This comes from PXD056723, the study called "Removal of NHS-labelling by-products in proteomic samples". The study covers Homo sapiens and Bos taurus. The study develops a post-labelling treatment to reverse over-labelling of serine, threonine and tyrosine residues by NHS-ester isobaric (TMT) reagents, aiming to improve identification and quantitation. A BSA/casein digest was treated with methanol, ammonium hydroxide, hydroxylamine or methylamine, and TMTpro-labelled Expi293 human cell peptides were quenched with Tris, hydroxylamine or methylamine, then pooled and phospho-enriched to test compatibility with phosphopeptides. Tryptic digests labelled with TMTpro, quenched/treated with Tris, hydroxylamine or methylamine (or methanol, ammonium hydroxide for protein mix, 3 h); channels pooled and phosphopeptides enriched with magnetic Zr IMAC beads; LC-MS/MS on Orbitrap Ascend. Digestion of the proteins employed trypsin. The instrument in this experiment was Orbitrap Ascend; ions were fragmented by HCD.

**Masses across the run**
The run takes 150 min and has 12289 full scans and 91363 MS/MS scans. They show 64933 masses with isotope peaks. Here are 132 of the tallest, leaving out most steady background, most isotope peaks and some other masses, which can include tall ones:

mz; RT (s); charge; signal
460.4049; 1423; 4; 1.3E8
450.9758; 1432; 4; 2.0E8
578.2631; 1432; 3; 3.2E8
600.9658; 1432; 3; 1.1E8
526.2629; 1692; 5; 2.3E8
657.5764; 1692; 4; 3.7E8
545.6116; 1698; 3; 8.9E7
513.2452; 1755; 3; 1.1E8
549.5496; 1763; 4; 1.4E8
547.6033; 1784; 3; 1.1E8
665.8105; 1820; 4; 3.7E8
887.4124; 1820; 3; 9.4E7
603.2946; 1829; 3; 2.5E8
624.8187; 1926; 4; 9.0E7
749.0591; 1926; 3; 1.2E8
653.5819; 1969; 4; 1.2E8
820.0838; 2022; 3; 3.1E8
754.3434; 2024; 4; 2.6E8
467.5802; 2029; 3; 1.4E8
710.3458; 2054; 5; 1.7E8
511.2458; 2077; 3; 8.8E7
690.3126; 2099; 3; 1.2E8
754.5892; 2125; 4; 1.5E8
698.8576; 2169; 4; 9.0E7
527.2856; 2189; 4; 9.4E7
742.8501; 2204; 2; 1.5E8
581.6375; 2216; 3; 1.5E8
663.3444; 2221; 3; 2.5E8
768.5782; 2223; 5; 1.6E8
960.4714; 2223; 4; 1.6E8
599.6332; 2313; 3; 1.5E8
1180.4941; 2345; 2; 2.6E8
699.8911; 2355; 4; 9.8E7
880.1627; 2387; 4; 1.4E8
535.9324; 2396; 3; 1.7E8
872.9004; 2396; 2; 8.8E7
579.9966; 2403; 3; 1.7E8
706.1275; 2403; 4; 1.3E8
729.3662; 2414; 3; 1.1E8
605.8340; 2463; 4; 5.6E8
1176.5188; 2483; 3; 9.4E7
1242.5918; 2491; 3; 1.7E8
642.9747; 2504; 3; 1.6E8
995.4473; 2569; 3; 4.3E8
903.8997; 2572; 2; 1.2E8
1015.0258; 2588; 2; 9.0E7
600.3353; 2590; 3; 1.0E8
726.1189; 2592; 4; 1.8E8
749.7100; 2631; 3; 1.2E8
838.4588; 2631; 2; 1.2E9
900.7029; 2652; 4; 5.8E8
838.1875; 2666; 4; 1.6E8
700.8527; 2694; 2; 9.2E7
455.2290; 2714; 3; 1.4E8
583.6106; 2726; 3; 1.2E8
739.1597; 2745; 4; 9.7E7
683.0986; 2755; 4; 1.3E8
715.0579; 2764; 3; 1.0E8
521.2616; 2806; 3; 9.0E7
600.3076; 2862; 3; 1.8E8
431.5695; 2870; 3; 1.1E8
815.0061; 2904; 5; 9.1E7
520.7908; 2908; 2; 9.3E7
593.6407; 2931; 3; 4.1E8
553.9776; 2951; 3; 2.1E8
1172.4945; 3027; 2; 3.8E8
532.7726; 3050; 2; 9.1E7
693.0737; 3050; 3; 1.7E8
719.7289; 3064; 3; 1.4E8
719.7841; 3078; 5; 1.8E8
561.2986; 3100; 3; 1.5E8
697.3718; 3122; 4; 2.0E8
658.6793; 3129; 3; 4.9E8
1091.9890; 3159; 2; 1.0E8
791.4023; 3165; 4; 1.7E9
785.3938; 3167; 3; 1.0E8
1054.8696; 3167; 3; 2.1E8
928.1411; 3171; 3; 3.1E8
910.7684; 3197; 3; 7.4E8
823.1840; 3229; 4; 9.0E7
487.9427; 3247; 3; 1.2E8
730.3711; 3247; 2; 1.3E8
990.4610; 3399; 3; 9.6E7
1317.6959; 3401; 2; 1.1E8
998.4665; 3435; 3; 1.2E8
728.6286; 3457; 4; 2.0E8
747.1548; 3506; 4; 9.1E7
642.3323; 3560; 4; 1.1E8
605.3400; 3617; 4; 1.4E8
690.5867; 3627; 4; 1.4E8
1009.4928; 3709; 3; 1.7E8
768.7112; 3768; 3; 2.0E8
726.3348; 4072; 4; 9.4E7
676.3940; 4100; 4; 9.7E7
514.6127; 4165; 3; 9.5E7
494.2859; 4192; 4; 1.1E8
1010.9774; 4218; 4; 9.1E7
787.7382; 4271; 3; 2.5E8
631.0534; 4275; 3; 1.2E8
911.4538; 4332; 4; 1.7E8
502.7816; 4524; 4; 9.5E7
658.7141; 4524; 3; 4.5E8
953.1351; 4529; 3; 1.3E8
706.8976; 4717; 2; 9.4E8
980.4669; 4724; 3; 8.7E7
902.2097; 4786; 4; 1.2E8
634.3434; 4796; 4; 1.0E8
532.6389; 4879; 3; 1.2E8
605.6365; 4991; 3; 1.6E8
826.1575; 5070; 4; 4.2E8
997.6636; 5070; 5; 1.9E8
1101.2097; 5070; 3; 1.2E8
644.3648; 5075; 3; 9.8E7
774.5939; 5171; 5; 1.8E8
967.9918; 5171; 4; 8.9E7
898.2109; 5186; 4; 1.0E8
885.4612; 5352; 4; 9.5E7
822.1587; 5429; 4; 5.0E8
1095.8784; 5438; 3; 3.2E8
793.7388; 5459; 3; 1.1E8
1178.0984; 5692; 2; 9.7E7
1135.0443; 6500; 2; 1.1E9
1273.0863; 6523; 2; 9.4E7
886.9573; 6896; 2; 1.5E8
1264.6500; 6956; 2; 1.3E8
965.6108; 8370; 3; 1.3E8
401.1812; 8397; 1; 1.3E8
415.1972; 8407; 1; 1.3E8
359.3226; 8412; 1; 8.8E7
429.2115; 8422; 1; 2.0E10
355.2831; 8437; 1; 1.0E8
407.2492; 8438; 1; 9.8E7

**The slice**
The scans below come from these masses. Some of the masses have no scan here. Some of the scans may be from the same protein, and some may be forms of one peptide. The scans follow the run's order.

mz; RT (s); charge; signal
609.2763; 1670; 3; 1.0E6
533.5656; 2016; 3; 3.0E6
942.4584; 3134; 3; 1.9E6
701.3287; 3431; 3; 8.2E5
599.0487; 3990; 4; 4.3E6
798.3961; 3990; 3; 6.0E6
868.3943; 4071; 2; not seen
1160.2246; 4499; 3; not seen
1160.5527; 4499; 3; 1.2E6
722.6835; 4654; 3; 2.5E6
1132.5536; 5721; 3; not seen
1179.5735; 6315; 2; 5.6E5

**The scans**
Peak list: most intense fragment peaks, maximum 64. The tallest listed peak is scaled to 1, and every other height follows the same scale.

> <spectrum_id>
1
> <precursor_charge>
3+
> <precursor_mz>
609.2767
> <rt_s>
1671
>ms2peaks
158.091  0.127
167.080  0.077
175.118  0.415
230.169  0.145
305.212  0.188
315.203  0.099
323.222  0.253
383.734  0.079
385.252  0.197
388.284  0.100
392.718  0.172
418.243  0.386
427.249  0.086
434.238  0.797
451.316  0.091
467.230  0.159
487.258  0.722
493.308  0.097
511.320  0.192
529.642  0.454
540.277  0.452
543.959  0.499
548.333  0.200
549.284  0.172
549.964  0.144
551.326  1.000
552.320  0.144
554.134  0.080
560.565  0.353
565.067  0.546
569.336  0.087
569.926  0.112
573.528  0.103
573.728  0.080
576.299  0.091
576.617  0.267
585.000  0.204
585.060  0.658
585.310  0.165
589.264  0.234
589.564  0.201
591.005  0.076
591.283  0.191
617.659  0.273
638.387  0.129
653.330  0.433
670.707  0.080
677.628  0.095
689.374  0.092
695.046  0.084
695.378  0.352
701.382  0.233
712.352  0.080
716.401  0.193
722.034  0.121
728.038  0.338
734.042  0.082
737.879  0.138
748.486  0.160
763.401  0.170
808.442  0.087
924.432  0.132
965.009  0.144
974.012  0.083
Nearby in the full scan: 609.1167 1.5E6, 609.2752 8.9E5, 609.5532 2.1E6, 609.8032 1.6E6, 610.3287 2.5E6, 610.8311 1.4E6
Call: [+304.2071]-ARHDT[+79.9663]PDPS[+79.9663]PLR - 90%
Peaks accounted for:
158.091	y1-17
175.118	y1
305.212	intact tag
385.252	y3
392.718	b4(2+)
434.238	b5-98(2+)
540.277	b7-98(2+)
551.326	y5-98
576.617	precursor-98(3+)
589.264	b7(2+)
763.401	y7-98

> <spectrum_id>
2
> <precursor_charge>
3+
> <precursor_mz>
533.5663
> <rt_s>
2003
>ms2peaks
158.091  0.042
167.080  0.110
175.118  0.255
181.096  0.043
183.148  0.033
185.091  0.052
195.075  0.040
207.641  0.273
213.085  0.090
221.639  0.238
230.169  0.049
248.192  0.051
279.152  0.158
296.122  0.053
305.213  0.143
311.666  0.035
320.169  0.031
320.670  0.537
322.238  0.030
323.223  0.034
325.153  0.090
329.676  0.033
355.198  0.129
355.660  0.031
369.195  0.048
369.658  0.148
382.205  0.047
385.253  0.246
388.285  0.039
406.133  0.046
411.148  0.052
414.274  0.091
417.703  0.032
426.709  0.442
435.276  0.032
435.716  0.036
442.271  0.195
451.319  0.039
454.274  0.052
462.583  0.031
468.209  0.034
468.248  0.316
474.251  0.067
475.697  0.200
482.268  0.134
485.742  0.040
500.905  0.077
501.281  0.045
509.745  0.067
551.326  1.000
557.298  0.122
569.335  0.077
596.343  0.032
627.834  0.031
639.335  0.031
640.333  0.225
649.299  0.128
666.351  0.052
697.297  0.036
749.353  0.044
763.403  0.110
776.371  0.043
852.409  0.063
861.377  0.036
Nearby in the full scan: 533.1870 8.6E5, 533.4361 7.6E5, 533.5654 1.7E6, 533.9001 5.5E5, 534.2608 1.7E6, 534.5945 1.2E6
Compared with scan 1, this peptide measures about 227.13 Da lighter. Shared peaks include scan 1's y1 and y3. Moved by the same mass, divided by the ion's charge: that scan's b4(2+) to 279.152 (b2(2+) here), b7(2+) to 475.697 (b5(2+) here).
Call: [+304.2071]-HDT[+79.9663]PDPS[+79.9663]PLR - 99%
Peaks accounted for:
158.091	y1-17
175.118	y1
185.091	int PD-28
213.085	int PD
221.639	b1(2+)
279.152	b2(2+)
305.213	intact tag
320.670	b3-98(2+)
325.153	y5(2+)
369.195	b4-98(2+)
369.658	b3(2+)
382.205	y7-98(2+)
385.253	y3
414.274	a1
426.709	b5-98(2+)
442.271	b1
454.274	y4-98
475.697	b5(2+)
500.905	precursor-98(3+)
551.326	y5-98
557.298	b2
640.333	b3-98
649.299	y5
666.351	y6-98
763.403	y7-98
852.409	b5-98
861.377	y7

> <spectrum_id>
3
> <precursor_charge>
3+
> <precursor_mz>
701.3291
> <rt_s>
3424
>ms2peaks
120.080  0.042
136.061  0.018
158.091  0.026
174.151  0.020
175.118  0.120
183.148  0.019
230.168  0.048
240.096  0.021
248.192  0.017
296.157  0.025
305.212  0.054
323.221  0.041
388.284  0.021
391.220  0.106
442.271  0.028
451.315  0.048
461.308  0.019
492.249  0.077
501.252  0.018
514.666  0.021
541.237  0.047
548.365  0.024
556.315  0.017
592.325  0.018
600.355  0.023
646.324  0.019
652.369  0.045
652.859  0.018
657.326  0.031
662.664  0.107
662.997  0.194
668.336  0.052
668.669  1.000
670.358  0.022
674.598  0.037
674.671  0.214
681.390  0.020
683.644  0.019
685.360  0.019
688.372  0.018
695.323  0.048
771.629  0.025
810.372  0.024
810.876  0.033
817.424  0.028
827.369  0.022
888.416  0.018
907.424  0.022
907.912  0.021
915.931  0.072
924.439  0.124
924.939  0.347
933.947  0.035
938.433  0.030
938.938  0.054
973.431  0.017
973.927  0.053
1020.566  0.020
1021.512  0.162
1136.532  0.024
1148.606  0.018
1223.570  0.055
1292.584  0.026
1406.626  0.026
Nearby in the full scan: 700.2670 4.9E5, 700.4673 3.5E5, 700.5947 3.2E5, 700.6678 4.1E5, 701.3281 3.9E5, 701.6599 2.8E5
Call: [+304.2071]-RHNS[+79.9663]SDGFFNNGPLR - 99%
Peaks accounted for:
120.080	immonium F
158.091	y1-17
175.118	y1
305.212	intact tag
391.220	b4-98(2+)
442.271	y4
461.308	b1
492.249	b6-98(2+)
541.237	b6(2+)
556.315	y5
668.669	precursor-98(3+)
670.358	y6
695.323	precursor-18(3+)
810.372	b12-98(2+)
810.876	b12-98(2+) isotope
817.424	y7
1021.512	y9
1136.532	y10
1223.570	y11
1292.584	y12-98
1406.626	y13-98

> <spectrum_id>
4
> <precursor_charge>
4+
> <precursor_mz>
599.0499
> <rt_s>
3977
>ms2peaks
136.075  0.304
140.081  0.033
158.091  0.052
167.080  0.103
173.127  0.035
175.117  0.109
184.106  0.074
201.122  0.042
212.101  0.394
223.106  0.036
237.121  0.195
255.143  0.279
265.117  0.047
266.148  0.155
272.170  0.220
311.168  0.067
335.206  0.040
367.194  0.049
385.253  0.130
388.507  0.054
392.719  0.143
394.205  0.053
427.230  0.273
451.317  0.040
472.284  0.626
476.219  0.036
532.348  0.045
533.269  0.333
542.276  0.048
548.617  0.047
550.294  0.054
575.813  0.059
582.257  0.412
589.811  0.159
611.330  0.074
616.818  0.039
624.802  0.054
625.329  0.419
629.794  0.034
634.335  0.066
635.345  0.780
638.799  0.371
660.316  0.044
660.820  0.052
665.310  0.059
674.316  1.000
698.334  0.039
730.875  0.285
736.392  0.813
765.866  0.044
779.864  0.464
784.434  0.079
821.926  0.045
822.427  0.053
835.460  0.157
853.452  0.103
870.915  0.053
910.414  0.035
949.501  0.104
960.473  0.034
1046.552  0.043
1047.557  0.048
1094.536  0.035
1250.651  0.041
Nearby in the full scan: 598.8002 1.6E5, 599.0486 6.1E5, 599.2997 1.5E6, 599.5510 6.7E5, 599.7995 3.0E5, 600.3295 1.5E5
Call: [+304.2071]-ARHDS[+79.9663]PDLAPNVTYSLPR - 99%
Peaks accounted for:
136.075	immonium Y
158.091	y1-17
173.127	int VT-28
175.117	y1
184.106	int PN-28
201.122	int VT
212.101	int PN
237.121	int TY-28
255.143	y2-17
265.117	int TY
272.170	y2
311.168	int PNV
335.206	b3(2+)
385.253	y3
388.507	b7(3+)
392.719	b4(2+)
427.230	b5-98(2+)
472.284	y4
476.219	b5(2+)
532.348	b2
533.269	b7-98(2+)
550.294	y10-18(2+)
582.257	b7(2+)
589.811	b8-98(2+)
625.329	b9-98(2+)
629.794	b8-18(2+)
635.345	y5
638.799	b8(2+)
665.310	b9-18(2+)
674.316	b9(2+)
730.875	b11-98(2+)
736.392	y6
779.864	b11(2+)
784.434	b4
835.460	y7
853.452	b5-98
870.915	b13-18(2+)
949.501	y8
960.473	y17-98(2+)
1046.552	y9
1047.557	y9 isotope

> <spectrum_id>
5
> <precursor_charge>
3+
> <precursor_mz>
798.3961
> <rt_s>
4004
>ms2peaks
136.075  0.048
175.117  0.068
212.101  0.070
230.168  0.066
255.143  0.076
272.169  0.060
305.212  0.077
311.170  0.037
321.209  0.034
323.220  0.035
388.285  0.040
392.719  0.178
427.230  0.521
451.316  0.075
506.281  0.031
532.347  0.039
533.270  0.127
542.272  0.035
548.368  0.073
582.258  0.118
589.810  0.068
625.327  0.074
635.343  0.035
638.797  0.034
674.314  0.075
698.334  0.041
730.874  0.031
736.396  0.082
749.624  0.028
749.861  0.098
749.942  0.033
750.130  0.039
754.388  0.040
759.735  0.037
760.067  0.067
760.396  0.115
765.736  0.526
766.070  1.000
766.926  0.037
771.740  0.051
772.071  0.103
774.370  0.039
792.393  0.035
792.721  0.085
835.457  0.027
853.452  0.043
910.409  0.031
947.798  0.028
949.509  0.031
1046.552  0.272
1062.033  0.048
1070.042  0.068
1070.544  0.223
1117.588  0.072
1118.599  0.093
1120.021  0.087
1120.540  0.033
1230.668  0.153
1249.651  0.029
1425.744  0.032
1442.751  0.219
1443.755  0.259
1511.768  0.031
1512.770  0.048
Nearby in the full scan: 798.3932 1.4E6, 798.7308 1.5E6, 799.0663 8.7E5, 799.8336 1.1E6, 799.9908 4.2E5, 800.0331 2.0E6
The same neutral mass as scan 4, at another charge and at about the same time. Recurring here: scan 4's b9(2+), y1, y2, y5, y6, y7, y8 and y9.
Call: [+304.2071]-ARHDS[+79.9663]PDLAPNVTYSLPR - 99%
Peaks accounted for:
136.075	immonium Y
175.117	y1
212.101	int PN
255.143	y2-17
272.169	y2
305.212	intact tag
311.170	int PNV
392.719	b4(2+)
427.230	b5-98(2+)
532.347	b2
533.270	b7-98(2+)
582.258	b7(2+)
589.810	b8-98(2+)
625.327	b9-98(2+)
635.343	y5
638.797	b8(2+)
674.314	b9(2+)
730.874	b11-98(2+)
736.396	y6
765.736	precursor-98(3+)
766.070	precursor-98(3+) isotope
792.393	precursor-18(3+)
792.721	precursor-17(3+)
835.457	y7
853.452	b5-98
949.509	y8
1046.552	y9
1117.588	y10
1118.599	y10 isotope
1230.668	y11
1249.651	b9-98
1442.751	y13
1443.755	y13 isotope
1511.768	y14-98
1512.770	y14-98 isotope

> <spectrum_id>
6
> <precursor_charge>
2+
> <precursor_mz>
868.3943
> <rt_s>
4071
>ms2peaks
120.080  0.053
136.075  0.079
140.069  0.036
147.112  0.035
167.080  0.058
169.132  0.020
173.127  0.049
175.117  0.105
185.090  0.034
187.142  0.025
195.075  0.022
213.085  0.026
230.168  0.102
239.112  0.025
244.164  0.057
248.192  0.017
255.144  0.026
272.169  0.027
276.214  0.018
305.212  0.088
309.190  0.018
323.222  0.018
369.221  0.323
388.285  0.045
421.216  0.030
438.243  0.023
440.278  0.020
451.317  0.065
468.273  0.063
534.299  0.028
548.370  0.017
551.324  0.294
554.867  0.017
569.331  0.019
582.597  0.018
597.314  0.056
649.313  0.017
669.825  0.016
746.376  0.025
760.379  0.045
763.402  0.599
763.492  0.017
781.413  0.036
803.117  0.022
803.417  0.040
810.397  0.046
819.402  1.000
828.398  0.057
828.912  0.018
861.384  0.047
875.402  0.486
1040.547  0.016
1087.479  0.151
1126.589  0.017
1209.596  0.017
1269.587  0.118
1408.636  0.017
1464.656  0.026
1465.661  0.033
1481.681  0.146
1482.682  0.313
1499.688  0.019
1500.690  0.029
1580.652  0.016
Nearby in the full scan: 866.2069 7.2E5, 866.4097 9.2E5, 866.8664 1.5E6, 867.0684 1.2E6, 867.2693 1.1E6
Call: [+304.2071]-YEYDPDIS[+79.9663]PPR - 99%
Peaks accounted for:
136.075	immonium Y
175.117	y1
185.090	int DP-28
213.085	int DP
255.144	y2-17
272.169	y2
305.212	intact tag
369.221	y3
438.243	y4-98
440.278	a1
468.273	b1
551.324	y5-98
597.314	b2
760.379	b3
763.402	y7-98
819.402	precursor-98(2+)
861.384	y7
875.402	b4
1087.479	b6
1269.587	b8-98

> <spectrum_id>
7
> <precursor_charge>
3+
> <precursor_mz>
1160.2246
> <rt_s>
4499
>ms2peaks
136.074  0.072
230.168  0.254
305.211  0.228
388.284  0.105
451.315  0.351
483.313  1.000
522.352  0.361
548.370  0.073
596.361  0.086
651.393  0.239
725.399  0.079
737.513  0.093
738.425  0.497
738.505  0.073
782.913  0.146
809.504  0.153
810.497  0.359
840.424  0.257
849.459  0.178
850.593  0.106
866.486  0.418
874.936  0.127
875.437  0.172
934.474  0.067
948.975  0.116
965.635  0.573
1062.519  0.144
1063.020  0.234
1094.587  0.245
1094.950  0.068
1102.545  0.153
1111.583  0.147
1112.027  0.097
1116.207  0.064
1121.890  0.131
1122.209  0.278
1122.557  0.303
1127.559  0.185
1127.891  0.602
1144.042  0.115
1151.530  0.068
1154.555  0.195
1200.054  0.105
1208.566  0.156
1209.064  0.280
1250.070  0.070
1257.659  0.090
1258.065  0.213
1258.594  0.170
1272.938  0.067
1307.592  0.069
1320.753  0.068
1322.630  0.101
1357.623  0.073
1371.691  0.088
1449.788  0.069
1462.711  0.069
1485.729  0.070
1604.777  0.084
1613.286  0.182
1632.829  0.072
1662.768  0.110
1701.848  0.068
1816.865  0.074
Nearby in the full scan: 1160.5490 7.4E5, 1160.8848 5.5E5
Call: [+304.2071]-K[+304.2071]LDPEEEDDS[+79.9663]FNNYEVQSEAK[+304.2071] - 99%
Peaks accounted for:
136.074	immonium Y
305.211	intact tag
451.315	y1
483.313	b3(2+)
522.352	y2
596.361	b5(2+)
651.393	y3
725.399	b7(2+)
737.513	b1
738.425	y4
782.913	b8(2+)
840.424	b9(2+)
849.459	y5-17
850.593	b2
866.486	y5
874.936	b10-98(2+)
875.437	b10-98(2+) isotope
1062.519	b13-98(2+)
1063.020	b13-98(2+) isotope
1094.587	y7
1127.559	precursor-98(3+)
1127.891	precursor-98(3+) isotope
1144.042	b14-98(2+)
1154.555	precursor-17(3+)
1208.566	b15-98(2+)
1209.064	b15-98(2+) isotope
1257.659	y8
1320.753	b6
1371.691	y9
1449.788	b7
1485.729	y10
1816.865	y13-98

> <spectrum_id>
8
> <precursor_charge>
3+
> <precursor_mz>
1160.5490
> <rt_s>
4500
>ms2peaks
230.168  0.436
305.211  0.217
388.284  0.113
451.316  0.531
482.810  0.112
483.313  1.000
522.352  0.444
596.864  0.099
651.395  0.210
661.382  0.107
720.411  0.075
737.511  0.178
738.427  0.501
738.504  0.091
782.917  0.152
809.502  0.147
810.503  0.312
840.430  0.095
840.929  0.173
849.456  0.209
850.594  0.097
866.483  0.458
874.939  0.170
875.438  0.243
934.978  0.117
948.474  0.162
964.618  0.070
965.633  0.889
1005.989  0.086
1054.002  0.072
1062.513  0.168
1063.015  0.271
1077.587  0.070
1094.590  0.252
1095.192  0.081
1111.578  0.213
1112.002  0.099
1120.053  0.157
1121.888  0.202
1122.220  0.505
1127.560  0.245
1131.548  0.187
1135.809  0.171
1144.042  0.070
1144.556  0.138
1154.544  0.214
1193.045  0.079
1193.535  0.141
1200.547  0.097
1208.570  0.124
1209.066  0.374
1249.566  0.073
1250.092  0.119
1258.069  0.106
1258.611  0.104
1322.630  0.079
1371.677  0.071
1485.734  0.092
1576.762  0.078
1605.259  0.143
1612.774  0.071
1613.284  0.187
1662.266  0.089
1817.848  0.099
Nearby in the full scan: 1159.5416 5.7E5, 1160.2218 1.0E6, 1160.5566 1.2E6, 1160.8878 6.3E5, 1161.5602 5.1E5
Call: [+304.2071]-K[+304.2071]LDPEEEDDS[+79.9663]FNNYEVQSEAK[+304.2071] via the M+1 peak - 65%; alternatively [+304.2071]-K[+304.2071]LDPEEEDDS[+79.9663]FN[+0.9840]NYEVQSEAK[+304.2071] - 35%
Either deamidation, or the instrument picked a heavier isotope.
Fragments explained for the leading candidate:
305.211	intact tag
451.316	y1
483.313	b3(2+)
522.352	y2
651.395	y3
720.411	y4-18
737.511	b1
738.427	y4
782.917	b8(2+)
840.430	b9(2+)
840.929	b9(2+) isotope
849.456	y5-17
850.594	b2
866.483	y5
874.939	b10-98(2+)
875.438	b10-98(2+) isotope
948.474	b11-98(2+)
1062.513	b13-98(2+)
1063.015	b13-98(2+) isotope
1094.590	y7
1127.560	precursor-98(3+)
1144.042	b14-98(2+)
1154.544	precursor-17(3+)
1193.045	b14(2+)
1208.570	b15-98(2+)
1209.066	b15-98(2+) isotope
1485.734	y10

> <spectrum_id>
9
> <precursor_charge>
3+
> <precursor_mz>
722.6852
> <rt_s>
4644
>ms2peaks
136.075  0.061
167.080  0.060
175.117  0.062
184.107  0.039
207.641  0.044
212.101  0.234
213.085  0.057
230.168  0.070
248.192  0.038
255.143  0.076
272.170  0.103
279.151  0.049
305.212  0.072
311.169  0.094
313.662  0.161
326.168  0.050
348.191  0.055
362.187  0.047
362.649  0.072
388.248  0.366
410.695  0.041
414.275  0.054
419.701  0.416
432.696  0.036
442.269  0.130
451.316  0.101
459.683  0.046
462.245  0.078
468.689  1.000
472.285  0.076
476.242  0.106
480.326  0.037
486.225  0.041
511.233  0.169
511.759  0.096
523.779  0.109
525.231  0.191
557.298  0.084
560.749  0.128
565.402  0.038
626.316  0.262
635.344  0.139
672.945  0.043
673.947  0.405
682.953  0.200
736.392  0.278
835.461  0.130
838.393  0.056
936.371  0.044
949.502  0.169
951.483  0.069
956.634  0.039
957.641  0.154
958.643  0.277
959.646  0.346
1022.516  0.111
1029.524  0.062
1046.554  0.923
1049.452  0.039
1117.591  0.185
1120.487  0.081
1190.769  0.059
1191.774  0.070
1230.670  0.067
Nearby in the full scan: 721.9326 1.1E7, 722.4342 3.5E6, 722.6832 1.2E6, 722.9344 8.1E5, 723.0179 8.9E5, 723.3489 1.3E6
Compared with scan 5, this peptide measures about 227.13 Da lighter. The peaks in common include that scan's y2, y5, y6, y7, y8, y9, y10 and y11. Shifted by that mass, divided by the ion's charge: scan 5's b4(2+) to 279.151 (b2(2+) here), b7(2+) to 468.689 (b5(2+) here), b8(2+) to 525.231 (b6(2+) here), b9(2+) to 560.749 (b7(2+) here).
Call: [+304.2071]-HDS[+79.9663]PDLAPNVTYSLPR - 99%
Peaks accounted for:
136.075	immonium Y
175.117	y1
184.107	int PN-28
212.101	int PN
213.085	int PD
255.143	y2-17
272.170	y2
279.151	b2(2+)
305.212	intact tag
311.169	int PNV
313.662	b3-98(2+)
326.168	int PDL
362.187	b4-98(2+)
362.649	b3(2+)
414.275	a1
419.701	b5-98(2+)
442.269	b1
459.683	b5-18(2+)
468.689	b5(2+)
472.285	y4
476.242	b6-98(2+)
511.759	b7-98(2+)
523.779	y9(2+)
525.231	b6(2+)
557.298	b2
560.749	b7(2+)
626.316	b3-98
635.344	y5
736.392	y6
835.461	y7
838.393	b5-98
936.371	b5
949.502	y8
951.483	b6-98
1022.516	b7-98
1029.524	y9-17
1046.554	y9
1049.452	b6
1117.591	y10
1120.487	b7
1230.670	y11

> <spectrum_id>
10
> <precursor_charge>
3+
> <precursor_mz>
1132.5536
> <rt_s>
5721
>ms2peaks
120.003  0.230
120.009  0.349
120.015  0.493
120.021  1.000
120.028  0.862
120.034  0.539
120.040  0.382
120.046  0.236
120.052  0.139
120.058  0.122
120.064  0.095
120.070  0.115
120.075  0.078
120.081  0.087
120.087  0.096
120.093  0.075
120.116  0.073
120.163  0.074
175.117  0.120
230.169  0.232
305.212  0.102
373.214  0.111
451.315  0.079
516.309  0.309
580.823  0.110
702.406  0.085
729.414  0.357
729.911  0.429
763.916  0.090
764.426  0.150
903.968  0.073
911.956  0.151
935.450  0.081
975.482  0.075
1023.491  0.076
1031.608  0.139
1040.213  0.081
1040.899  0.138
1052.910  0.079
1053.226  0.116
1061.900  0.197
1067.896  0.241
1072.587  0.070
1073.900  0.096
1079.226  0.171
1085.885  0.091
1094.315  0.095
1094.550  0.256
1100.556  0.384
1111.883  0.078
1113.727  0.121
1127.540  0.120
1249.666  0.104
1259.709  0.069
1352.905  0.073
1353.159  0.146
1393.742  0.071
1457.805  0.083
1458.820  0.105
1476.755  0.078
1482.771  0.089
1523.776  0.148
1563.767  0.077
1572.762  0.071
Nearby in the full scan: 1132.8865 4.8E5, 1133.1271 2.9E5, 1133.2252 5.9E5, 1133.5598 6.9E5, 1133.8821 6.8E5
Call: none found

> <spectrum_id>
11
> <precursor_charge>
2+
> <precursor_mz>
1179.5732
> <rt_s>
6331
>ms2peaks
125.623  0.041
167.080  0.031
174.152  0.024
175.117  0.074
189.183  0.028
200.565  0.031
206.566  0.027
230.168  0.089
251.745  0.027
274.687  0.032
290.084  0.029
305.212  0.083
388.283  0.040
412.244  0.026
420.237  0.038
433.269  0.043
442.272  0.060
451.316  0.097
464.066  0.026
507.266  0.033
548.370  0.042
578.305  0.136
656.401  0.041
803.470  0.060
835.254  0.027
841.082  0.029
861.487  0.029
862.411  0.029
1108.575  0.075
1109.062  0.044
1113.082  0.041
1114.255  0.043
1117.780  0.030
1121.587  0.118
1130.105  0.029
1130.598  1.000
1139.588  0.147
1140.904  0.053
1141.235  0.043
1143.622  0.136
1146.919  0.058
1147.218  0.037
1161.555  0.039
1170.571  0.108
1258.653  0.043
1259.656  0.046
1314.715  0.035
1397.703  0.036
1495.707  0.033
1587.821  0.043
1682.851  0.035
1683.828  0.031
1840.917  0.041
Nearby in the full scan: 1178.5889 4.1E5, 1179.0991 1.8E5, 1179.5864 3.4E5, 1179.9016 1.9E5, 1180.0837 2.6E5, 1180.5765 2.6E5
Call: [+304.2071]-DSAPSTPTS[+79.9663]PTEFLTPGLR - 95%
Peaks accounted for:
175.117	y1
305.212	intact tag
420.237	b1
442.272	y4
507.266	b2
578.305	b3
656.401	y6
803.470	y7
1130.598	y10
1170.571	precursor-18(2+)
1495.707	y13
1682.851	y16-98
1840.917	y18-98

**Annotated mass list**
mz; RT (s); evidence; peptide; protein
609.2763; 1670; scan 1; [+304.2071]-ARHDT[+79.9663]PDPS[+79.9663]PLR; BUD13
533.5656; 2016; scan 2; [+304.2071]-HDT[+79.9663]PDPS[+79.9663]PLR; BUD13
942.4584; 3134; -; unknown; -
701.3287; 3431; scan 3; [+304.2071]-RHNS[+79.9663]SDGFFNNGPLR; GPBP1L1
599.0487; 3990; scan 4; [+304.2071]-ARHDS[+79.9663]PDLAPNVTYSLPR; BUD13
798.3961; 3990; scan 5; [+304.2071]-ARHDS[+79.9663]PDLAPNVTYSLPR; BUD13
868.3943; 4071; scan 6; [+304.2071]-YEYDPDIS[+79.9663]PPR; BUD13
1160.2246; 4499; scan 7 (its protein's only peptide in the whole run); [+304.2071]-K[+304.2071]LDPEEEDDS[+79.9663]FNNYEVQSEAK[+304.2071]; CABIN1 (rests on one peptide)
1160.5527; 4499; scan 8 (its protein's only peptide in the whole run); [+304.2071]-K[+304.2071]LDPEEEDDS[+79.9663]FNNYEVQSEAK[+304.2071] via the M+1 peak (uncertain); CABIN1 (rests on one peptide)
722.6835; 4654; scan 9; [+304.2071]-HDS[+79.9663]PDLAPNVTYSLPR; BUD13
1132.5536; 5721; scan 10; unknown; -
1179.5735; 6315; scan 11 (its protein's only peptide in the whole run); [+304.2071]-DSAPSTPTS[+79.9663]PTEFLTPGLR; SACS (rests on one peptide)

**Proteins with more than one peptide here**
- Scans 1, 2, 4, 5, 6 and 9: 5 peptides of BUD13 homolog (BUD13, Q9BRD0). These scans cover residues 155-166, 267-284 and 318-328 of its 619 residues.